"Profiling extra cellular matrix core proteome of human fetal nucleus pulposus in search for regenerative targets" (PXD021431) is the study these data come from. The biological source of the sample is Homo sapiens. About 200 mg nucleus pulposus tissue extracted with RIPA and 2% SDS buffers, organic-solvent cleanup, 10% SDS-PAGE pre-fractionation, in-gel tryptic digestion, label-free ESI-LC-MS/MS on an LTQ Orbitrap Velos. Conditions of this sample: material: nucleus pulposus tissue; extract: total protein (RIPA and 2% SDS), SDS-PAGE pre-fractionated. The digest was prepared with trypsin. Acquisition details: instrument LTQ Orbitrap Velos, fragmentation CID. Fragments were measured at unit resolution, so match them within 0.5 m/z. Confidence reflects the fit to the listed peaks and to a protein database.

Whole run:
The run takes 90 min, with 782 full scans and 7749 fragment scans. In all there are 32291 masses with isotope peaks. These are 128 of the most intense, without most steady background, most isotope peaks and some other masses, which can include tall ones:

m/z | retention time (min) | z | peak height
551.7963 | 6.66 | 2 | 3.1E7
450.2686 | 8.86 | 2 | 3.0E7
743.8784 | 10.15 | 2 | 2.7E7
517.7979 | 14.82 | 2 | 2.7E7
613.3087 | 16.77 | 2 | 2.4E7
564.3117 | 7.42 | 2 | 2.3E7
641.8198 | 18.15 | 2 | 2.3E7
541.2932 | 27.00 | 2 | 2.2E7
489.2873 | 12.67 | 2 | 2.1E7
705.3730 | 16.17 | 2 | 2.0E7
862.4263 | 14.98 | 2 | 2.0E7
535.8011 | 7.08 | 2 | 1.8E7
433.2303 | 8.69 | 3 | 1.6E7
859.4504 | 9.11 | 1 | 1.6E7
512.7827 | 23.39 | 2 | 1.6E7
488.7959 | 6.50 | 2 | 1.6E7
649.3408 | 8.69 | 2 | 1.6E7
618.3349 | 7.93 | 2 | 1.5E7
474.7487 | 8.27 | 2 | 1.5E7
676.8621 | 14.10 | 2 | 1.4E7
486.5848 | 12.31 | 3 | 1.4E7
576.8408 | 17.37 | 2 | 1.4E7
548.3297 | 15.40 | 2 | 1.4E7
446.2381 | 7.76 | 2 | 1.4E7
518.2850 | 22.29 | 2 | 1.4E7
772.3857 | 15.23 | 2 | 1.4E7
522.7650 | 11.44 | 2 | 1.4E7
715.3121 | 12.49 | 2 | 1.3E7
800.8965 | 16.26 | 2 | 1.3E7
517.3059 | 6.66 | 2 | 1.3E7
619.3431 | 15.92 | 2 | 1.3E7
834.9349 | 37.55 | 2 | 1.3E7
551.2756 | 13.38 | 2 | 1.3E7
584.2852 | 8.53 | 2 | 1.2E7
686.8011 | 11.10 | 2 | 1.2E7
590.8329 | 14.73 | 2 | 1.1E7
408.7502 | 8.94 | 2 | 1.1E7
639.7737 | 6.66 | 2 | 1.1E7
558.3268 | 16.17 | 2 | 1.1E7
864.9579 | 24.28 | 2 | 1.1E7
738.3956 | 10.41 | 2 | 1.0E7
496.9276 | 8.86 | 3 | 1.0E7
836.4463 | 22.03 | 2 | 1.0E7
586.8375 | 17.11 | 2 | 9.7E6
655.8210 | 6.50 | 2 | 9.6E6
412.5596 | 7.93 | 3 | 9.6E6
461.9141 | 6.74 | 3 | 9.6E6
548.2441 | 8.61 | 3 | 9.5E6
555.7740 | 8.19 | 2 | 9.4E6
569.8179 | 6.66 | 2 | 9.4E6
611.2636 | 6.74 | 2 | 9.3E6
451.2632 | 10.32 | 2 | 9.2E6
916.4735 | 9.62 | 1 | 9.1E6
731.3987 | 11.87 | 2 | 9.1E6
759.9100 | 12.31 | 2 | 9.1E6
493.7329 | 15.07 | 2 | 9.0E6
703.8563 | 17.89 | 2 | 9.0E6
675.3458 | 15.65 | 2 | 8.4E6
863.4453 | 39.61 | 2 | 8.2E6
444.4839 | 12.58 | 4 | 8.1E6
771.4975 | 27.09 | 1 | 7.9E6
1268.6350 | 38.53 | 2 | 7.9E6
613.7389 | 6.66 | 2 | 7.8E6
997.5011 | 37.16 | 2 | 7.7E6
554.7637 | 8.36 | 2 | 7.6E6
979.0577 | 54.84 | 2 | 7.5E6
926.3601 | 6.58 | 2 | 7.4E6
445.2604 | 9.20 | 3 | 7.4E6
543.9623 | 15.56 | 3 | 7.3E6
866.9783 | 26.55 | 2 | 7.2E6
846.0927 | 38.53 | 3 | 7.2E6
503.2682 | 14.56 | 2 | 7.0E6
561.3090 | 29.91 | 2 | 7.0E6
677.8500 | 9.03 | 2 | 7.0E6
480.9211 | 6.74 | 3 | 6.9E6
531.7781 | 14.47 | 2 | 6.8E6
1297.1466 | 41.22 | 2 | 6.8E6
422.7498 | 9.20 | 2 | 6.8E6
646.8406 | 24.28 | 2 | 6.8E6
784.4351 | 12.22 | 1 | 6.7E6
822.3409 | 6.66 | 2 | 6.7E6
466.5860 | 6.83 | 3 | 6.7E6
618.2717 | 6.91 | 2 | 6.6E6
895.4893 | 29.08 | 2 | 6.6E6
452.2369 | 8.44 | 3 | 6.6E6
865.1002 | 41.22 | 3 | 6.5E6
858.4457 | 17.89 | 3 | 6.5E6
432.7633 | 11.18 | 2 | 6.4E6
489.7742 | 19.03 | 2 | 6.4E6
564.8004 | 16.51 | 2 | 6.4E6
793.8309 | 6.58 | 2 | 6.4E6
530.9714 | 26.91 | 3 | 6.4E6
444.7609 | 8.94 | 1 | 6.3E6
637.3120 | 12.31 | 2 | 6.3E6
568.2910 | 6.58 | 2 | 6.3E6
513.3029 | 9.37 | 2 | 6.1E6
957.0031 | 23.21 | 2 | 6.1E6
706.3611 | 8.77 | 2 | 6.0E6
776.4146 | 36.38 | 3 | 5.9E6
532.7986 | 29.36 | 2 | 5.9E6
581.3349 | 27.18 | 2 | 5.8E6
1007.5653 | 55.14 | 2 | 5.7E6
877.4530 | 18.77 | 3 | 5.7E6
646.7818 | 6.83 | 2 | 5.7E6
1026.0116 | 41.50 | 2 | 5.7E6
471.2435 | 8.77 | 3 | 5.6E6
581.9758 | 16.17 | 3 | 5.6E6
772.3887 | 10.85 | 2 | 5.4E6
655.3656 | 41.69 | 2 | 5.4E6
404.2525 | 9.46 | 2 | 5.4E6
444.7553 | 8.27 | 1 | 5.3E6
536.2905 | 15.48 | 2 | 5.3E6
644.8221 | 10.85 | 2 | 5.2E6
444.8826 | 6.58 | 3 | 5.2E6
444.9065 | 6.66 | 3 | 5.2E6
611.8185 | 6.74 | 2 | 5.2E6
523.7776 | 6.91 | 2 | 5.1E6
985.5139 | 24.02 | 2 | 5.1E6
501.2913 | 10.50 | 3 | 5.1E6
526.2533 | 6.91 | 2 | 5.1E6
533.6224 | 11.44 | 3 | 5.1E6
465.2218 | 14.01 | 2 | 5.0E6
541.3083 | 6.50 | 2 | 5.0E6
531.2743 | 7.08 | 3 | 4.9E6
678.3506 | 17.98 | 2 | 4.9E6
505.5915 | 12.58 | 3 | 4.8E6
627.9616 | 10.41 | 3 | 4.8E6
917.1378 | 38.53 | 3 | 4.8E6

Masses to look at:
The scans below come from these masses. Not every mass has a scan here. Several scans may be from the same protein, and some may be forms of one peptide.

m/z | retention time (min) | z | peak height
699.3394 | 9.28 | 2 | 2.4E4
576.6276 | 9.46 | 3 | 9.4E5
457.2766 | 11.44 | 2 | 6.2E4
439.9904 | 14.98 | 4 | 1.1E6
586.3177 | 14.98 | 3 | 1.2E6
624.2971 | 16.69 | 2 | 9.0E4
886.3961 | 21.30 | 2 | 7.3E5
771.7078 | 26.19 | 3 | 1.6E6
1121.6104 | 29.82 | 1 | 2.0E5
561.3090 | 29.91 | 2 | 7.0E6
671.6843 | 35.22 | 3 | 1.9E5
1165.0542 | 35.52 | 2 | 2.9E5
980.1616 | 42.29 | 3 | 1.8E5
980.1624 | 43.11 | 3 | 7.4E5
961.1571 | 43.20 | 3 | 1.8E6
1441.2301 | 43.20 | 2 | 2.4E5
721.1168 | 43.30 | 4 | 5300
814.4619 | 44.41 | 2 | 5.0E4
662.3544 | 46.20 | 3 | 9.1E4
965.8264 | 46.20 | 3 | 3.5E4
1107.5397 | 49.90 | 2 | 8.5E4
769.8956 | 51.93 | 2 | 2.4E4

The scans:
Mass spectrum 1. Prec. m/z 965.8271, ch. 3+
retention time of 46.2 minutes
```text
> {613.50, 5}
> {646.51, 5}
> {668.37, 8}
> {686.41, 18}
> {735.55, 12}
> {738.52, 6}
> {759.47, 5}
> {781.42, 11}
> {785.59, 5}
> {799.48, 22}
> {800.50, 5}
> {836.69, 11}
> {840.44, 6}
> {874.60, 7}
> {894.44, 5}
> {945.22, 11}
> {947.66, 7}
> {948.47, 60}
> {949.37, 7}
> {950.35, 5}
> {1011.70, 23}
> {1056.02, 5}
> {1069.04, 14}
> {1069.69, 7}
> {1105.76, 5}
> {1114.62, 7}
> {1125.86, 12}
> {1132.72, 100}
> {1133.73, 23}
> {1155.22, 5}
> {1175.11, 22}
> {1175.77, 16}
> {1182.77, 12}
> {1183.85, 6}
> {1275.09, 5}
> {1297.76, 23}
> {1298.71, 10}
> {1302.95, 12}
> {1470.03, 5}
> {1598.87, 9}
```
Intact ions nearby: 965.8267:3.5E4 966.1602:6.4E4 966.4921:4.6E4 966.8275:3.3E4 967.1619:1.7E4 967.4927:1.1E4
Suggested sequence: AFQTVVLDPE(+14.02)GDAQIDPNWVVLNQGR (outside chance)
Assigned peaks: 646.51 -> b6; 668.37 -> y6-H2O; 686.41 -> y6; 759.47 -> b7; 785.59 -> y7; 874.60 -> b8; 1011.70 -> y18^2+; 1056.02 -> b19^2+; 1069.04 -> y19^2+; 1105.76 -> b20^2+; 1114.62 -> b10; 1125.86 -> y20^2+; 1155.22 -> b21^2+; 1175.11 -> y21^2+; 1182.77 -> y10; 1183.85 -> y10 M+1; 1275.09 -> y23^2+; 1297.76 -> y11; 1298.71 -> y11 M+1; 1598.87 -> b15

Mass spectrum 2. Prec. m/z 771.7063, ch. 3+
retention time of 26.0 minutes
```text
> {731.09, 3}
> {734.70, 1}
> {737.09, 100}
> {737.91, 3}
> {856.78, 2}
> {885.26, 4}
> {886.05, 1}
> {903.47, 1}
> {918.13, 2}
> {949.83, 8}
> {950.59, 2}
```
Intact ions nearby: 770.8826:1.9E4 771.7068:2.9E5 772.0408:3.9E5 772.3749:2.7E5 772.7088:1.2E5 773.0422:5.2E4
Suggested sequence: (+57.02)-FYEGPELVADSNVVLDTTMR (outside chance)
Assigned peaks: nothing assigned

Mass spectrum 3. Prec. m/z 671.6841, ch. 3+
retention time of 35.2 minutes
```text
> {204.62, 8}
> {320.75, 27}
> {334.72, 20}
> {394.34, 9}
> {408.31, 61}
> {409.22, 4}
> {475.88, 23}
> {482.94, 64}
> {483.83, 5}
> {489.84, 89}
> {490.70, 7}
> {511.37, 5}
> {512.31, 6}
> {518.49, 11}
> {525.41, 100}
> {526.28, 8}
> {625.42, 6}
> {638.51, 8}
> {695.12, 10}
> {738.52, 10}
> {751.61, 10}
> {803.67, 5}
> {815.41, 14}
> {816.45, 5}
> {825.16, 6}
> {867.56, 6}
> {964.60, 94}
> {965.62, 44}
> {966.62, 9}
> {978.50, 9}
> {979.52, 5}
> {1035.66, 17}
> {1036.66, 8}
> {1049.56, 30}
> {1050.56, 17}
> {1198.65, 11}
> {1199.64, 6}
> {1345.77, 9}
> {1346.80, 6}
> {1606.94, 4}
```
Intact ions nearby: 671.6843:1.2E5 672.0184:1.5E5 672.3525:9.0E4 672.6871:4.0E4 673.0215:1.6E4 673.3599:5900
Suggested sequence: no peptide assigned

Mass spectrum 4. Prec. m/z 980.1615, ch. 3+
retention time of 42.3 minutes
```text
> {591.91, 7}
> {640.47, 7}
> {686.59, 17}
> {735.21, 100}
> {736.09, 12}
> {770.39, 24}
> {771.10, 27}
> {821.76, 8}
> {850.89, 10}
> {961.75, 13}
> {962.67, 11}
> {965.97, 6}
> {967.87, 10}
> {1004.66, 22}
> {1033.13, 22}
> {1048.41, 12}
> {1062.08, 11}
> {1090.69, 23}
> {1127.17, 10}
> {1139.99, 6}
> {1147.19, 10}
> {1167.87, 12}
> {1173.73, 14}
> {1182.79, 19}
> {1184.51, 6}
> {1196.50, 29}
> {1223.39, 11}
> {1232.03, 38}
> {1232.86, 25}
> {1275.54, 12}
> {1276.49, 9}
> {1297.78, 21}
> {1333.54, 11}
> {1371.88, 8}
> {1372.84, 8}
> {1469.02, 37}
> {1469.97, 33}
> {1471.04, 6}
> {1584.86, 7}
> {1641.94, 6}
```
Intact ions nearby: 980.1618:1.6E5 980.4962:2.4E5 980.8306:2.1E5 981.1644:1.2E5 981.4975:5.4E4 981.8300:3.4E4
Suggested sequence: AFQTVVLDPE(+57.02)GDAQIDPNWVVLNQGR (outside chance); or (+57.02)-AFQTVVLDPEGDAQIDPNWVVLNQGR (outside chance); or AFQTVVLDPEGD(+57.02)AQIDPNWVVLNQGR (outside chance); or AFQTVVLD(+57.02)PEGDAQIDPNWVVLNQGR (outside chance)
The site of the modification is ambiguous.
Assigned peaks, assuming the first: 591.91 -> y10^2+; 640.47 -> y11-H2O^2+; 686.59 -> y6; 770.39 -> y13^2+; 821.76 -> b15^2+; 1033.13 -> y18^2+; 1090.69 -> y19^2+; 1127.17 -> b20^2+; 1147.19 -> y20^2+; 1167.87 -> b21-H2O^2+; 1182.79 -> y10; 1297.78 -> y11; 1641.94 -> b15

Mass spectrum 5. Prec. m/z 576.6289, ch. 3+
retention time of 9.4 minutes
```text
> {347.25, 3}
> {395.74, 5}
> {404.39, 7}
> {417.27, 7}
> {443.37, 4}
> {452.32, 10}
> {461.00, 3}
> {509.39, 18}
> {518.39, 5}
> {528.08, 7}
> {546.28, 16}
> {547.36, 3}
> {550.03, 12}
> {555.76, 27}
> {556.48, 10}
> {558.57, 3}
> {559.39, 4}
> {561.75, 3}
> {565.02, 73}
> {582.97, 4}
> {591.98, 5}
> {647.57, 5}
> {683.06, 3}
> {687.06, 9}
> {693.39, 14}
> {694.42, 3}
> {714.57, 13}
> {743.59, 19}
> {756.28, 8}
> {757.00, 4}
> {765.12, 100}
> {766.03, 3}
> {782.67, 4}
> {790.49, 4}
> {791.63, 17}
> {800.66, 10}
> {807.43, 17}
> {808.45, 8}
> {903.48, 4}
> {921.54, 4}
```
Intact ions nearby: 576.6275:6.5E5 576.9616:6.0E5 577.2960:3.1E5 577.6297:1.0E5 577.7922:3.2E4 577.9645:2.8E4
Suggested sequence: (+57.02)-AATSRYTLNFEAAQK (favoured)
Assigned peaks: 347.25 -> y6^2+; 404.39 -> y7^2+; 417.27 -> y4; 509.39 -> b9-H2O^2+; 518.39 -> b9^2+; 546.28 -> y5; 547.36 -> y5 M+1; 591.98 -> b10^2+; 693.39 -> y6; 694.42 -> y6 M+1; 714.57 -> y12^2+; 765.12 -> y13^2+; 791.63 -> b14^2+ or y14-H2O^2+; 800.66 -> y14^2+; 807.43 -> y7; 921.54 -> b8

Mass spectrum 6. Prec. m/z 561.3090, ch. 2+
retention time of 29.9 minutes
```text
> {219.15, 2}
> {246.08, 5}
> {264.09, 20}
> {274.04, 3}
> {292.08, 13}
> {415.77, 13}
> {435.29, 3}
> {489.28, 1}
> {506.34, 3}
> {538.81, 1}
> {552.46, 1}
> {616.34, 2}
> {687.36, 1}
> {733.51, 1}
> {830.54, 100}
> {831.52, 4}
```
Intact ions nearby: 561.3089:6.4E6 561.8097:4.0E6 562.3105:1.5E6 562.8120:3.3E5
Suggested sequence: KYPNLM(+15.99)ALR (probable)
Assigned peaks: 264.09 -> a2; 274.04 -> b2-H2O; 292.08 -> b2; 415.77 -> y7^2+; 506.34 -> y4; 616.34 -> b5; 830.54 -> y7; 831.52 -> y7 M+1

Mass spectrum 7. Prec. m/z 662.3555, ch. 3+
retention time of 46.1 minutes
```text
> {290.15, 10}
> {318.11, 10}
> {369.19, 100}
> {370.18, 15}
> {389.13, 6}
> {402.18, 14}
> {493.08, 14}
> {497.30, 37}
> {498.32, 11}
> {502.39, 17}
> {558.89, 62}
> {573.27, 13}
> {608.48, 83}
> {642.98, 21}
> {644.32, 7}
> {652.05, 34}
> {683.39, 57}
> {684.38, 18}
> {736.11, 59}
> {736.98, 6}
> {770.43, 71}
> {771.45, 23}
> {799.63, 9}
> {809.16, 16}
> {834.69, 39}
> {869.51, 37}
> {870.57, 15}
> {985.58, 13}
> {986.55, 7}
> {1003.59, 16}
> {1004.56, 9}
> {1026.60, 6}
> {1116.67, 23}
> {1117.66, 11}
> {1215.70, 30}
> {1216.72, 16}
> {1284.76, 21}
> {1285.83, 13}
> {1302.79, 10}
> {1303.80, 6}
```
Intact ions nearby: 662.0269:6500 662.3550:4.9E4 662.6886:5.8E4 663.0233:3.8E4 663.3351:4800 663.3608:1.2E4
Suggested sequence: no peptide assigned

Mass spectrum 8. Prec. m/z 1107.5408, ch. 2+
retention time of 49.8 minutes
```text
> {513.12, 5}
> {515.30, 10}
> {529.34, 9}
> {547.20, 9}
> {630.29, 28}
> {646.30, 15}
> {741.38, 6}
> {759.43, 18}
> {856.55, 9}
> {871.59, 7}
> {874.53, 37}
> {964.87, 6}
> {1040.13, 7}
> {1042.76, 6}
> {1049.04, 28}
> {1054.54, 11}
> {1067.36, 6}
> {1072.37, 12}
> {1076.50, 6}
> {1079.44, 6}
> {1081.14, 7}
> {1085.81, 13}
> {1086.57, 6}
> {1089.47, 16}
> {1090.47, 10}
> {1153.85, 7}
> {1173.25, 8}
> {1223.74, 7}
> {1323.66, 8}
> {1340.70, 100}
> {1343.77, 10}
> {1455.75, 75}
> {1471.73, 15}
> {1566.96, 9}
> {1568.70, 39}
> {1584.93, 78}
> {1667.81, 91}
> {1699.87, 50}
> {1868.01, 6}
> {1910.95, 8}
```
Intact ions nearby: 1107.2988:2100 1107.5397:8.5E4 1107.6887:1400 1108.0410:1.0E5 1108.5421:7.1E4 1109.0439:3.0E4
Suggested sequence: AFQTVVLDPEGDAQIDPNWV (secure)
Assigned peaks: 515.30 -> y4; 529.34 -> b5-H2O; 547.20 -> b5; 630.29 -> y5; 646.30 -> b6; 741.38 -> b7-H2O; 759.43 -> b7; 856.55 -> b8-H2O; 871.59 -> y7; 874.53 -> b8; 1323.66 -> y12-NH3; 1340.70 -> y12; 1343.77 -> b13; 1455.75 -> y13; 1471.73 -> b14; 1568.70 -> y14; 1584.93 -> b15; 1667.81 -> y15; 1699.87 -> b16; 1868.01 -> y17; 1910.95 -> b18

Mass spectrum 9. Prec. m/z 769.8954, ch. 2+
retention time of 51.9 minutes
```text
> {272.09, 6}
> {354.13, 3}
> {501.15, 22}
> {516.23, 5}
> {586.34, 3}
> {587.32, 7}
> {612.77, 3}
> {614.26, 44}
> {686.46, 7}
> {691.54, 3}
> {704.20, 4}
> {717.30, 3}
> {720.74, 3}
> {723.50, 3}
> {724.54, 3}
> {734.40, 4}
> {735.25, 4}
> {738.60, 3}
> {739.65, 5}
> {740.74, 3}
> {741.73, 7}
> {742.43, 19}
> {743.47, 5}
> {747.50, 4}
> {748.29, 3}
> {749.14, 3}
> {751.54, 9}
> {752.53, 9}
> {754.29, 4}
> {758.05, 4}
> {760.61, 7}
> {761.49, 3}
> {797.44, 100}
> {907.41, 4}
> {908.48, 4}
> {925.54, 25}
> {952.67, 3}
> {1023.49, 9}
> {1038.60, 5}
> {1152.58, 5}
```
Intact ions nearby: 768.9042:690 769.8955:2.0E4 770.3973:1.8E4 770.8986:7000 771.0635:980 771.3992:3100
Suggested sequence: (-17.03)-QLEFLQPLAEDPR (secure)
Assigned peaks: 272.09 -> y2; 354.13 -> b3; 501.15 -> b4; 516.23 -> y4; 586.34 -> a5; 587.32 -> y5; 614.26 -> b5; 742.43 -> b6; 743.47 -> b6 M+1; 797.44 -> y7; 907.41 -> y8-H2O; 925.54 -> y8; 952.67 -> b8; 1023.49 -> b9; 1038.60 -> y9; 1152.58 -> b10

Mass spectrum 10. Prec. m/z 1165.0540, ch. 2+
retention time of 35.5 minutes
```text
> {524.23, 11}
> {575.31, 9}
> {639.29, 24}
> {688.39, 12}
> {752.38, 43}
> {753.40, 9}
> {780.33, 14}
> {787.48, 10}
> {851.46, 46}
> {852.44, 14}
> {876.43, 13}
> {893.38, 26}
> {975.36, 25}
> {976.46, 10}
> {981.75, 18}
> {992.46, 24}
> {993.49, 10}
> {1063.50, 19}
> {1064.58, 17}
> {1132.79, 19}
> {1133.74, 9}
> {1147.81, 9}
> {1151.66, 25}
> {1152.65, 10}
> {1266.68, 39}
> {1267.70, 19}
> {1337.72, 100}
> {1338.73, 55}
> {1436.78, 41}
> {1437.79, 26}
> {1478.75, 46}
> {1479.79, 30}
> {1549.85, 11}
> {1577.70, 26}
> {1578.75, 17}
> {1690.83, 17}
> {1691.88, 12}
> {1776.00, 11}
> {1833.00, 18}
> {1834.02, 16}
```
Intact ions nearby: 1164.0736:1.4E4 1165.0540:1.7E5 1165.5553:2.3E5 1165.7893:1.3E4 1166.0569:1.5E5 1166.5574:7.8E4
Suggested sequence: (+57.02)-FYEGPELVADSNVVLDTTM(+15.99)R (favoured)
Assigned peaks: 524.23 -> y4; 639.29 -> y5; 752.38 -> y6; 753.40 -> y6 M+1; 780.33 -> b6; 851.46 -> y7; 852.44 -> y7 M+1; 876.43 -> b7-NH3; 893.38 -> b7; 981.75 -> y18^2+; 992.46 -> b8; 993.49 -> b8 M+1; 1063.50 -> b9; 1064.58 -> y9; 1151.66 -> y10; 1152.65 -> y10 M+1; 1266.68 -> y11; 1267.70 -> y11 M+1; 1337.72 -> y12; 1338.73 -> y12 M+1; 1436.78 -> y13; 1437.79 -> y13 M+1; 1478.75 -> b13; 1479.79 -> b13 M+1; 1549.85 -> y14; 1577.70 -> b14; 1578.75 -> b14 M+1; 1690.83 -> b15; 1691.88 -> b15 M+1; 1776.00 -> y16; 1833.00 -> y17; 1834.02 -> y17 M+1

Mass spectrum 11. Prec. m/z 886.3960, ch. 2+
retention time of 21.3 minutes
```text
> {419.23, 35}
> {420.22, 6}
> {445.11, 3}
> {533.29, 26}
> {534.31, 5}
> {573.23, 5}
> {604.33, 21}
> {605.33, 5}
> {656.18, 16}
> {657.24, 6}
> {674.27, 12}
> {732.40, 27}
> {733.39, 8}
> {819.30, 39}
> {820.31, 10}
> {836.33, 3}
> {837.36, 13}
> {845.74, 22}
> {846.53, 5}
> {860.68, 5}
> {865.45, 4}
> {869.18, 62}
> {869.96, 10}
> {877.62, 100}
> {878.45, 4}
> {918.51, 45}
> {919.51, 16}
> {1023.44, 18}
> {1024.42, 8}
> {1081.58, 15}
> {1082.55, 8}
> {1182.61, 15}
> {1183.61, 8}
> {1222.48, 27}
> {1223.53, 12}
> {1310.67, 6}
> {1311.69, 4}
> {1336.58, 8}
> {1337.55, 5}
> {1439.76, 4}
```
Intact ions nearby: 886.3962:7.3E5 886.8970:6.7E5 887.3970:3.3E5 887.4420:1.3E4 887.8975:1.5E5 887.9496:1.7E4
Suggested sequence: (+57.02)-QM(+15.99)EQTYWQANPFR (uncertain); or QM(+15.99)E(+57.02)QTYWQANPFR (outside chance)
The site of the modification is ambiguous.
Assigned peaks, assuming the first: 419.23 -> y3; 420.22 -> y3 M+1; 445.11 -> b3-NH3; 533.29 -> y4; 534.31 -> y4 M+1; 573.23 -> b4-NH3; 604.33 -> y5; 605.33 -> y5 M+1; 656.18 -> y10^2+; 674.27 -> b5-NH3; 732.40 -> y6; 733.39 -> y6 M+1; 836.33 -> b6-H2O; 837.36 -> b6-NH3; 877.62 -> precursor-H2O^2+; 918.51 -> y7; 919.51 -> y7 M+1; 1023.44 -> b7-NH3; 1024.42 -> b7-NH3 M+1; 1081.58 -> y8; 1082.55 -> y8 M+1; 1182.61 -> y9; 1183.61 -> y9 M+1; 1222.48 -> b9-NH3; 1223.53 -> b9-NH3 M+1; 1310.67 -> y10; 1311.69 -> y10 M+1; 1336.58 -> b10-NH3; 1337.55 -> b10-NH3 M+1; 1439.76 -> y11

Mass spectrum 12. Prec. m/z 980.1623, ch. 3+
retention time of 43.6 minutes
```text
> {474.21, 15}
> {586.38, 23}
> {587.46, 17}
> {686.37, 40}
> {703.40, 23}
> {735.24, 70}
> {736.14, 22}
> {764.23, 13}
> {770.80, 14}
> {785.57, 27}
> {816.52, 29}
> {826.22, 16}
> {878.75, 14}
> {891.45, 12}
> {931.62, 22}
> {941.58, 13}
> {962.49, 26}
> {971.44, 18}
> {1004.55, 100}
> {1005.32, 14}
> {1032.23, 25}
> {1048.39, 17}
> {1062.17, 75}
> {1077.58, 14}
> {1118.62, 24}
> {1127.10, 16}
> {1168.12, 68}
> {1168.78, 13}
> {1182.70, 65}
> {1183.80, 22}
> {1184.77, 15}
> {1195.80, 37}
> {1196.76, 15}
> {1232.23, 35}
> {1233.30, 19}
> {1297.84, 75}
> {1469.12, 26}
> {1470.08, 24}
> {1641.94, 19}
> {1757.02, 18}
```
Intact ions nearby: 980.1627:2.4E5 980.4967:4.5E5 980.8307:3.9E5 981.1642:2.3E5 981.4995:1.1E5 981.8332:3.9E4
Suggested sequence: (+57.02)-AFQTVVLDPEGDAQIDPNWVVLNQGR (outside chance)
Assigned peaks: 474.21 -> y4; 586.38 -> b5-H2O; 686.37 -> y6; 703.40 -> b6; 785.57 -> y7; 816.52 -> b7; 891.45 -> y16^2+; 931.62 -> b8; 971.44 -> y8; 1004.55 -> y18^2+; 1062.17 -> y19^2+; 1077.58 -> b19^2+; 1127.10 -> b20^2+; 1168.12 -> y21^2+; 1182.70 -> y10; 1183.80 -> y10 M+1; 1297.84 -> y11; 1641.94 -> b15; 1757.02 -> b16

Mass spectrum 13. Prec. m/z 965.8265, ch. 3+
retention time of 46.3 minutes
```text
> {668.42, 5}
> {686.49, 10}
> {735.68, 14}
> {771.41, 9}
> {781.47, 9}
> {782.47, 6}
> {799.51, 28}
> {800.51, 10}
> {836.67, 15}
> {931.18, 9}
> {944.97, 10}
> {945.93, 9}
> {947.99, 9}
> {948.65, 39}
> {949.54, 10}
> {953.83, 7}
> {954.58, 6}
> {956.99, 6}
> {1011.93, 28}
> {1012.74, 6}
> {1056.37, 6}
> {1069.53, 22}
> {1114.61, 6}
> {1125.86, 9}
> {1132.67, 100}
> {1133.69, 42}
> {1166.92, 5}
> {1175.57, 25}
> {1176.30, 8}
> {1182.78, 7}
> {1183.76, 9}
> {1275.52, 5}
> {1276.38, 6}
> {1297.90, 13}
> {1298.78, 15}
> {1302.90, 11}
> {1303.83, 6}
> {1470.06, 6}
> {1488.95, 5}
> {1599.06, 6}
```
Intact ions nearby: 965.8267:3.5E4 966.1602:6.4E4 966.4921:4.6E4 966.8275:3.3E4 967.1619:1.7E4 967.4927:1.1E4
Suggested sequence: AFQTVVLDPE(+14.02)GDAQIDPNWVVLNQGR (outside chance)
Assigned peaks: 668.42 -> y6-H2O; 686.49 -> y6; 1011.93 -> y18^2+; 1056.37 -> b19^2+; 1114.61 -> b10; 1125.86 -> y20^2+; 1175.57 -> y21^2+; 1182.78 -> y10; 1275.52 -> y23^2+; 1297.90 -> y11; 1599.06 -> b15

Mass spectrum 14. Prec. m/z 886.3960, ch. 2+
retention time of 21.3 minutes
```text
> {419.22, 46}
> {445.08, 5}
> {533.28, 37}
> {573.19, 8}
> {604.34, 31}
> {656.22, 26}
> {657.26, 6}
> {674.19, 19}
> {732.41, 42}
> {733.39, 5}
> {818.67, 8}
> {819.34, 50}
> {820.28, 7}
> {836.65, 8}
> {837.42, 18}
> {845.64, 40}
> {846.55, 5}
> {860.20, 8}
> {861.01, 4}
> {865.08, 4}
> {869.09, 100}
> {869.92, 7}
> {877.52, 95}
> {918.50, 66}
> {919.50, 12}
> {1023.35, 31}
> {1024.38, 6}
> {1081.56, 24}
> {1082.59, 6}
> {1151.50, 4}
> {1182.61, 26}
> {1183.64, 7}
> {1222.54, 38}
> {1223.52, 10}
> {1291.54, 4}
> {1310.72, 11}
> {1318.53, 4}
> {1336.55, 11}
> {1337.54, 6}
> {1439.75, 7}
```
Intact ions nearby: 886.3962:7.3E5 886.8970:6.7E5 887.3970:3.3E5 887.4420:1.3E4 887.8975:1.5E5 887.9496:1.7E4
Suggested sequence: QM(+15.99)E(+57.02)QTYWQANPFR (outside chance); or (+57.02)-QM(+15.99)EQTYWQANPFR (outside chance)
The site of the modification is ambiguous.
Assigned peaks, assuming the first: 419.22 -> y3; 445.08 -> b3-NH3; 533.28 -> y4; 573.19 -> b4-NH3; 604.34 -> y5; 656.22 -> y10^2+; 674.19 -> b5-NH3; 732.41 -> y6; 733.39 -> y6 M+1; 837.42 -> b6-NH3; 877.52 -> precursor-H2O^2+; 918.50 -> y7; 919.50 -> y7 M+1; 1081.56 -> y8; 1082.59 -> y8 M+1; 1151.50 -> b8-NH3; 1182.61 -> y9; 1183.64 -> y9 M+1; 1222.54 -> b9-NH3; 1223.52 -> b9-NH3 M+1; 1310.72 -> y10; 1336.55 -> b10-NH3; 1337.54 -> b10-NH3 M+1

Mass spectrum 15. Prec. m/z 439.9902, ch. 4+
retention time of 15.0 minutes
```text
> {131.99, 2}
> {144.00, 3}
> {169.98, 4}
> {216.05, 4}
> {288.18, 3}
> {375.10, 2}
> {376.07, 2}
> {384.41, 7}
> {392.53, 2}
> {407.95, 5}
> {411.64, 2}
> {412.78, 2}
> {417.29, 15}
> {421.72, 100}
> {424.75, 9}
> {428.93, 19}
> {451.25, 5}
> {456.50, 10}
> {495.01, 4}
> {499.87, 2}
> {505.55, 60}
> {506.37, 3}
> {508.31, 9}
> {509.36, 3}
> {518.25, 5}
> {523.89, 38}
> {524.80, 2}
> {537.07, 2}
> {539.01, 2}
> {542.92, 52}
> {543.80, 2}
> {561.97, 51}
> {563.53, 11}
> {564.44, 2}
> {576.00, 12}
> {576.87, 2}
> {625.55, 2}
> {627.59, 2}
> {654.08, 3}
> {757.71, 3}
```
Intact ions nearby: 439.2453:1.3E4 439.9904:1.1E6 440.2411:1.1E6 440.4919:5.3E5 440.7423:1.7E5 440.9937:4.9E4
Suggested sequence: (+57.02)-WFLQHRPQVGYIR (probable)
Assigned peaks: 216.05 -> a1; 288.18 -> y2; 451.25 -> y3; 456.50 -> y11^3+; 495.01 -> y8^2+; 505.55 -> y12^3+; 508.31 -> y4; 509.36 -> y4 M+1; 563.53 -> y9^2+; 576.00 -> b8^2+; 625.55 -> b9^2+; 627.59 -> y10^2+; 654.08 -> b10^2+; 757.71 -> y12^2+

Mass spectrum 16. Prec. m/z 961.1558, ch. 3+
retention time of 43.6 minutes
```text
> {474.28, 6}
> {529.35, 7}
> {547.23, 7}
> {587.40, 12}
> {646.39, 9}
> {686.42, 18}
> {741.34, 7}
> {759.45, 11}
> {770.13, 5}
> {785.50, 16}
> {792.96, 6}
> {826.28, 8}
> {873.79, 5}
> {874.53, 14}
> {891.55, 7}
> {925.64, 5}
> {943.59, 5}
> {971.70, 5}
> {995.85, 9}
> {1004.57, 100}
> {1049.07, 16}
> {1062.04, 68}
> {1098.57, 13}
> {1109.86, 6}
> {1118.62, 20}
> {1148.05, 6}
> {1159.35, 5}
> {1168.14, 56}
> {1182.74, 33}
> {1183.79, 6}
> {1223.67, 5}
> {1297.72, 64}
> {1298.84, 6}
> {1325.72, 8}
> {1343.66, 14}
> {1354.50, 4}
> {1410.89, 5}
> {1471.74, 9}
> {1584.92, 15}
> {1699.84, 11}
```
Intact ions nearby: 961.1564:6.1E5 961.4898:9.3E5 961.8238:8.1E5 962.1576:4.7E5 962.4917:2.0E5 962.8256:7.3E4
Against scan 8, the neutral mass is about 667.38 Da heavier. The peaks in common include scan 8's b5, b6, b7, b8, b13, b14, b15 and b16. Shifted by that mass: that scan's y4 to 1182.74 (y10 here), y5 to 1297.72 (y11 here).
Suggested sequence: AFQTVVLDPEGDAQIDPNWVVLNQGR (secure)
Assigned peaks: 474.28 -> y4; 529.35 -> b5-H2O; 547.23 -> b5; 587.40 -> y5; 646.39 -> b6; 686.42 -> y6; 759.45 -> b7; 770.13 -> y13^2+; 785.50 -> y7; 792.96 -> b15^2+; 874.53 -> b8; 891.55 -> y16^2+; 943.59 -> a9; 995.85 -> y18-H2O^2+ or y18-NH3^2+; 1004.57 -> y18^2+; 1049.07 -> b19^2+; 1062.04 -> y19^2+; 1098.57 -> b20^2+; 1118.62 -> y20^2+; 1148.05 -> b21^2+; 1159.35 -> y21-H2O^2+; 1168.14 -> y21^2+; 1182.74 -> y10; 1183.79 -> y10 M+1; 1297.72 -> y11; 1298.84 -> y11 M+1; 1343.66 -> b13; 1354.50 -> b25^2+; 1410.89 -> y12; 1471.74 -> b14; 1584.92 -> b15; 1699.84 -> b16

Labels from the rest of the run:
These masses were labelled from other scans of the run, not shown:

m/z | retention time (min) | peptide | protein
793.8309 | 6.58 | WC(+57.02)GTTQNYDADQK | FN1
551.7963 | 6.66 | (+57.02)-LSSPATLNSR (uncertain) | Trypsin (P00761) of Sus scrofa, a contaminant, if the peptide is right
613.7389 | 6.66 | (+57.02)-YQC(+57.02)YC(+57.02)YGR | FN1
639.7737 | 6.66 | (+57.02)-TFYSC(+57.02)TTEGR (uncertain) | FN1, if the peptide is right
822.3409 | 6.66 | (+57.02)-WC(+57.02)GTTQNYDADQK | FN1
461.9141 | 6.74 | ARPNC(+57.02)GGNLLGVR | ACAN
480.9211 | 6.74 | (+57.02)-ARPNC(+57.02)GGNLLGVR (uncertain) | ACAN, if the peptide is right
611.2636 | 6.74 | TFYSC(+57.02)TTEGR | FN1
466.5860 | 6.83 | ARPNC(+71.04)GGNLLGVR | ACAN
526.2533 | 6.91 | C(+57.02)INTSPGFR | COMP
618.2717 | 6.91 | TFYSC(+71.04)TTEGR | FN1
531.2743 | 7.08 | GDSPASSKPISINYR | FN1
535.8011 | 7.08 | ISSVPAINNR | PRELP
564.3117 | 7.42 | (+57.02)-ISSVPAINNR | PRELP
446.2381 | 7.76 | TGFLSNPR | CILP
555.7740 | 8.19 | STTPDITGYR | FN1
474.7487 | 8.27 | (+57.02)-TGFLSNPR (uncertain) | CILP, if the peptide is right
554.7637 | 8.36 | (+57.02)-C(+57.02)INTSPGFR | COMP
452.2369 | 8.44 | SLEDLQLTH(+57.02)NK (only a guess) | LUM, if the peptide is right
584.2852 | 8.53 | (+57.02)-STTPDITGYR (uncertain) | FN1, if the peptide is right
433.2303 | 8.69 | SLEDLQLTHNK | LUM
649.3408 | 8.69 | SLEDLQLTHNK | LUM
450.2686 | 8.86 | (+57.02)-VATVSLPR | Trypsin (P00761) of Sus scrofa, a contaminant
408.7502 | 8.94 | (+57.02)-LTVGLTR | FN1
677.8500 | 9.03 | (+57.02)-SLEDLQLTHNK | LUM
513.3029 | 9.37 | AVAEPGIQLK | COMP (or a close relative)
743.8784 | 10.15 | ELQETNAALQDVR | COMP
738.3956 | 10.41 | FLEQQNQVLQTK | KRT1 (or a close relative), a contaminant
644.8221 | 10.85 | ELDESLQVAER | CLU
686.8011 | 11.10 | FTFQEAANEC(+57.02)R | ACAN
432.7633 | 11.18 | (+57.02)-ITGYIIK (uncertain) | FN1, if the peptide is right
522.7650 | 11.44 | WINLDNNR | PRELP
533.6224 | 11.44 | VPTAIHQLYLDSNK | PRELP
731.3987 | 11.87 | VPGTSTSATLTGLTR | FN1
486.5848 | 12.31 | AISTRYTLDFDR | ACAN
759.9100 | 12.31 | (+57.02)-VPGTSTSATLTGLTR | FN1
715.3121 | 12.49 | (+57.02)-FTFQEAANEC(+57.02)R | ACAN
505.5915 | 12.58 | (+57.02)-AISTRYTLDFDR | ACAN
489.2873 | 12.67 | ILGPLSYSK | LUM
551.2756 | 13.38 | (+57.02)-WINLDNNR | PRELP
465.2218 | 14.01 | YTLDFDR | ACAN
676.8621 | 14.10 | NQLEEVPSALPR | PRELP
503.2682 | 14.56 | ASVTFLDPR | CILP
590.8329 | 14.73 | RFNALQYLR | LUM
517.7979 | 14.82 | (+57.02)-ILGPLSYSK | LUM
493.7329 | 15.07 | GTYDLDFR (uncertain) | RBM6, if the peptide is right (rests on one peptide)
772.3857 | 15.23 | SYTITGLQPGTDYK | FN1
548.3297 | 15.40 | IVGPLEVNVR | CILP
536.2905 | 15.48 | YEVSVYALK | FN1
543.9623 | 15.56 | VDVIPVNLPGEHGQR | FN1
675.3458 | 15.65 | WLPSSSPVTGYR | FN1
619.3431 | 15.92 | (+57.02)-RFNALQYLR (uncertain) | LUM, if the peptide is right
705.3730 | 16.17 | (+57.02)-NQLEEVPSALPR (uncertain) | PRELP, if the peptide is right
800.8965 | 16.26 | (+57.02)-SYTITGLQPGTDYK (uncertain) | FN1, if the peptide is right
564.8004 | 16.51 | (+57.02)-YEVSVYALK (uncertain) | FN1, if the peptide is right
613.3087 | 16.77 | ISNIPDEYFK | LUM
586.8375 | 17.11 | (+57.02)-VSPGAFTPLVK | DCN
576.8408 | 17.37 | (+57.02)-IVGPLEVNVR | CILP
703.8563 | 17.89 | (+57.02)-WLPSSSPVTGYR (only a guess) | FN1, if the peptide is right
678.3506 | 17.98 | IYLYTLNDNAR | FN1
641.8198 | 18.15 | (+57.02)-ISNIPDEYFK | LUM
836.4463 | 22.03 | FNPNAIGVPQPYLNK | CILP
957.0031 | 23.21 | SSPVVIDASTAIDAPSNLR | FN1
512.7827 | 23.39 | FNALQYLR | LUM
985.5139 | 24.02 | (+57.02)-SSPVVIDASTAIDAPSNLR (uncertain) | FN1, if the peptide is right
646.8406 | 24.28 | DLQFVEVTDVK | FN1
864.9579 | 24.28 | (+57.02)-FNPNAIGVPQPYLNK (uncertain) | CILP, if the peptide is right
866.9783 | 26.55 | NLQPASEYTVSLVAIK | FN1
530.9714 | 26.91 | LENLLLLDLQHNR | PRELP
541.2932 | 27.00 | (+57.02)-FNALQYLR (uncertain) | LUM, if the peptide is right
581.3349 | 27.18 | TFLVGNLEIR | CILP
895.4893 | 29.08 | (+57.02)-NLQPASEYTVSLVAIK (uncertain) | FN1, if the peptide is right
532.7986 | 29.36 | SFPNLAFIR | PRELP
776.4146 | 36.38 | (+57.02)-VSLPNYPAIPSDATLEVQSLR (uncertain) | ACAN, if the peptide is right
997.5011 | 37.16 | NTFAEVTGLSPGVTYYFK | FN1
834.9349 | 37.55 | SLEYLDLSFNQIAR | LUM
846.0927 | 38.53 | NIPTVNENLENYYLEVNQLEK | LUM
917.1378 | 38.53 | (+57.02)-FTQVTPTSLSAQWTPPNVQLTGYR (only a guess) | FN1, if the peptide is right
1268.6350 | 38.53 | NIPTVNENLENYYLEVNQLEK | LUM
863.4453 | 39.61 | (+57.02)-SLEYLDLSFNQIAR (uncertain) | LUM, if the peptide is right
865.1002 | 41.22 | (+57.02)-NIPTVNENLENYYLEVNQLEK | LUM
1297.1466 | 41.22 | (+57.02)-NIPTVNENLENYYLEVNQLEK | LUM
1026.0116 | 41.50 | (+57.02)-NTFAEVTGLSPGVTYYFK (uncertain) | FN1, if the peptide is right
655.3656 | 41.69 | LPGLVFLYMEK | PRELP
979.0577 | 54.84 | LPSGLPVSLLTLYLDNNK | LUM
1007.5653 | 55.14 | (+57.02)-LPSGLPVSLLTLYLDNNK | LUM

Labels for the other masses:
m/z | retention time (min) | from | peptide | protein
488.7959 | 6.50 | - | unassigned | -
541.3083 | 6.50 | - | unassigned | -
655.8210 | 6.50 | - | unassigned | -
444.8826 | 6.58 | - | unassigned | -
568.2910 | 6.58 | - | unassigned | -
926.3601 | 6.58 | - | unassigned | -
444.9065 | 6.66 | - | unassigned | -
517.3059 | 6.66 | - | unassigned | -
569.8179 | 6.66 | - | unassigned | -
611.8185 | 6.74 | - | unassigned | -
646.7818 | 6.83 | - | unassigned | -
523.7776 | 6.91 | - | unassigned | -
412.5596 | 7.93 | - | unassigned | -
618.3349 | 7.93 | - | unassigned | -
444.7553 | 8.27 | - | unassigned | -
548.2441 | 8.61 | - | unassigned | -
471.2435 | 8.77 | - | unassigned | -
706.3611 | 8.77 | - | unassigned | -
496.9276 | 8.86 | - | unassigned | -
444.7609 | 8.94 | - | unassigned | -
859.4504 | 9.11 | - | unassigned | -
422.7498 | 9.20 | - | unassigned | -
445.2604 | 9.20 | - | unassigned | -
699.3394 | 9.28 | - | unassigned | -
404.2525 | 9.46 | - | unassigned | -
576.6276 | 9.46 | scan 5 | (+57.02)-AATSRYTLNFEAAQK (uncertain) | VCAN, if the peptide is right
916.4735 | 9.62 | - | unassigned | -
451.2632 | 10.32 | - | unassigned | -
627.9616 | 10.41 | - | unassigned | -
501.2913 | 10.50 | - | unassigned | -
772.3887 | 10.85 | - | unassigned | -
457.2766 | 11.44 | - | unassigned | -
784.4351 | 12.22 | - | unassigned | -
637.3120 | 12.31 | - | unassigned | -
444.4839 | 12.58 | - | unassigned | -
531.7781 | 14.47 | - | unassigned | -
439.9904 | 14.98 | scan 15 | (+57.02)-WFLQHRPQVGYIR | COMP (or a close relative)
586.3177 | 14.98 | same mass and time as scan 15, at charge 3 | (+57.02)-WFLQHRPQVGYIR | COMP (or a close relative)
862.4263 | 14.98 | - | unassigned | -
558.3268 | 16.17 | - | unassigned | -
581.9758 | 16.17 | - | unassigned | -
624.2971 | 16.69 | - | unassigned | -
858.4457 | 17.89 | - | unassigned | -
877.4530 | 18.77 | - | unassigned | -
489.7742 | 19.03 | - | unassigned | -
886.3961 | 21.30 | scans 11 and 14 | (+57.02)-QM(+15.99)EQTYWQANPFR (only a guess) | COMP, if the peptide is right
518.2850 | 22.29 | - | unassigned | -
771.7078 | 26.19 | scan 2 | (+57.02)-FYEGPELVADSNVVLDTTMR (only a guess) | COMP, if the peptide is right
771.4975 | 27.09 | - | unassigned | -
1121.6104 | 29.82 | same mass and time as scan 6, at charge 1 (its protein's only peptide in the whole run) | KYPNLM(+15.99)ALR | ZNF646 (rests on one peptide)
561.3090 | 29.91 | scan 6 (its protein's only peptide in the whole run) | KYPNLM(+15.99)ALR | ZNF646 (rests on one peptide)
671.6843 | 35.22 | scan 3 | unassigned | -
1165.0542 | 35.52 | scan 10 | (+57.02)-FYEGPELVADSNVVLDTTM(+15.99)R (uncertain) | COMP, if the peptide is right
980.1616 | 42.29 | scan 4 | AFQTVVLDPE(+57.02)GDAQIDPNWVVLNQGR (only a guess) | COMP, if the peptide is right
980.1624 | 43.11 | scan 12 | (+57.02)-AFQTVVLDPEGDAQIDPNWVVLNQGR (only a guess) | COMP, if the peptide is right
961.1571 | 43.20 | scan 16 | AFQTVVLDPEGDAQIDPNWVVLNQGR | COMP
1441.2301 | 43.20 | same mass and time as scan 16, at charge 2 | AFQTVVLDPEGDAQIDPNWVVLNQGR | COMP
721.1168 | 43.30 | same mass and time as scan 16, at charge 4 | AFQTVVLDPEGDAQIDPNWVVLNQGR | COMP
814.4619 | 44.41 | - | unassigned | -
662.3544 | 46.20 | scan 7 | unassigned | -
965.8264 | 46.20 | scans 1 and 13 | AFQTVVLDPE(+14.02)GDAQIDPNWVVLNQGR (only a guess) | COMP, if the peptide is right
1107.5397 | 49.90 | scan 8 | AFQTVVLDPEGDAQIDPNWV | COMP
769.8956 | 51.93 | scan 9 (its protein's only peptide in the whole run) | (-17.03)-QLEFLQPLAEDPR | CHST3 (rests on one peptide)

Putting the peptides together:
- Scans 8, 15 and 16: 3 peptides of Cartilage oligomeric matrix protein (COMP, P49747). These scans cover residues 533-558 and 684-696 of its 757 residues. 1 of the peptides could also come from a close relative. Scans 1, 2, 4, 10, 11, 12, 13 and 14 may belong here too.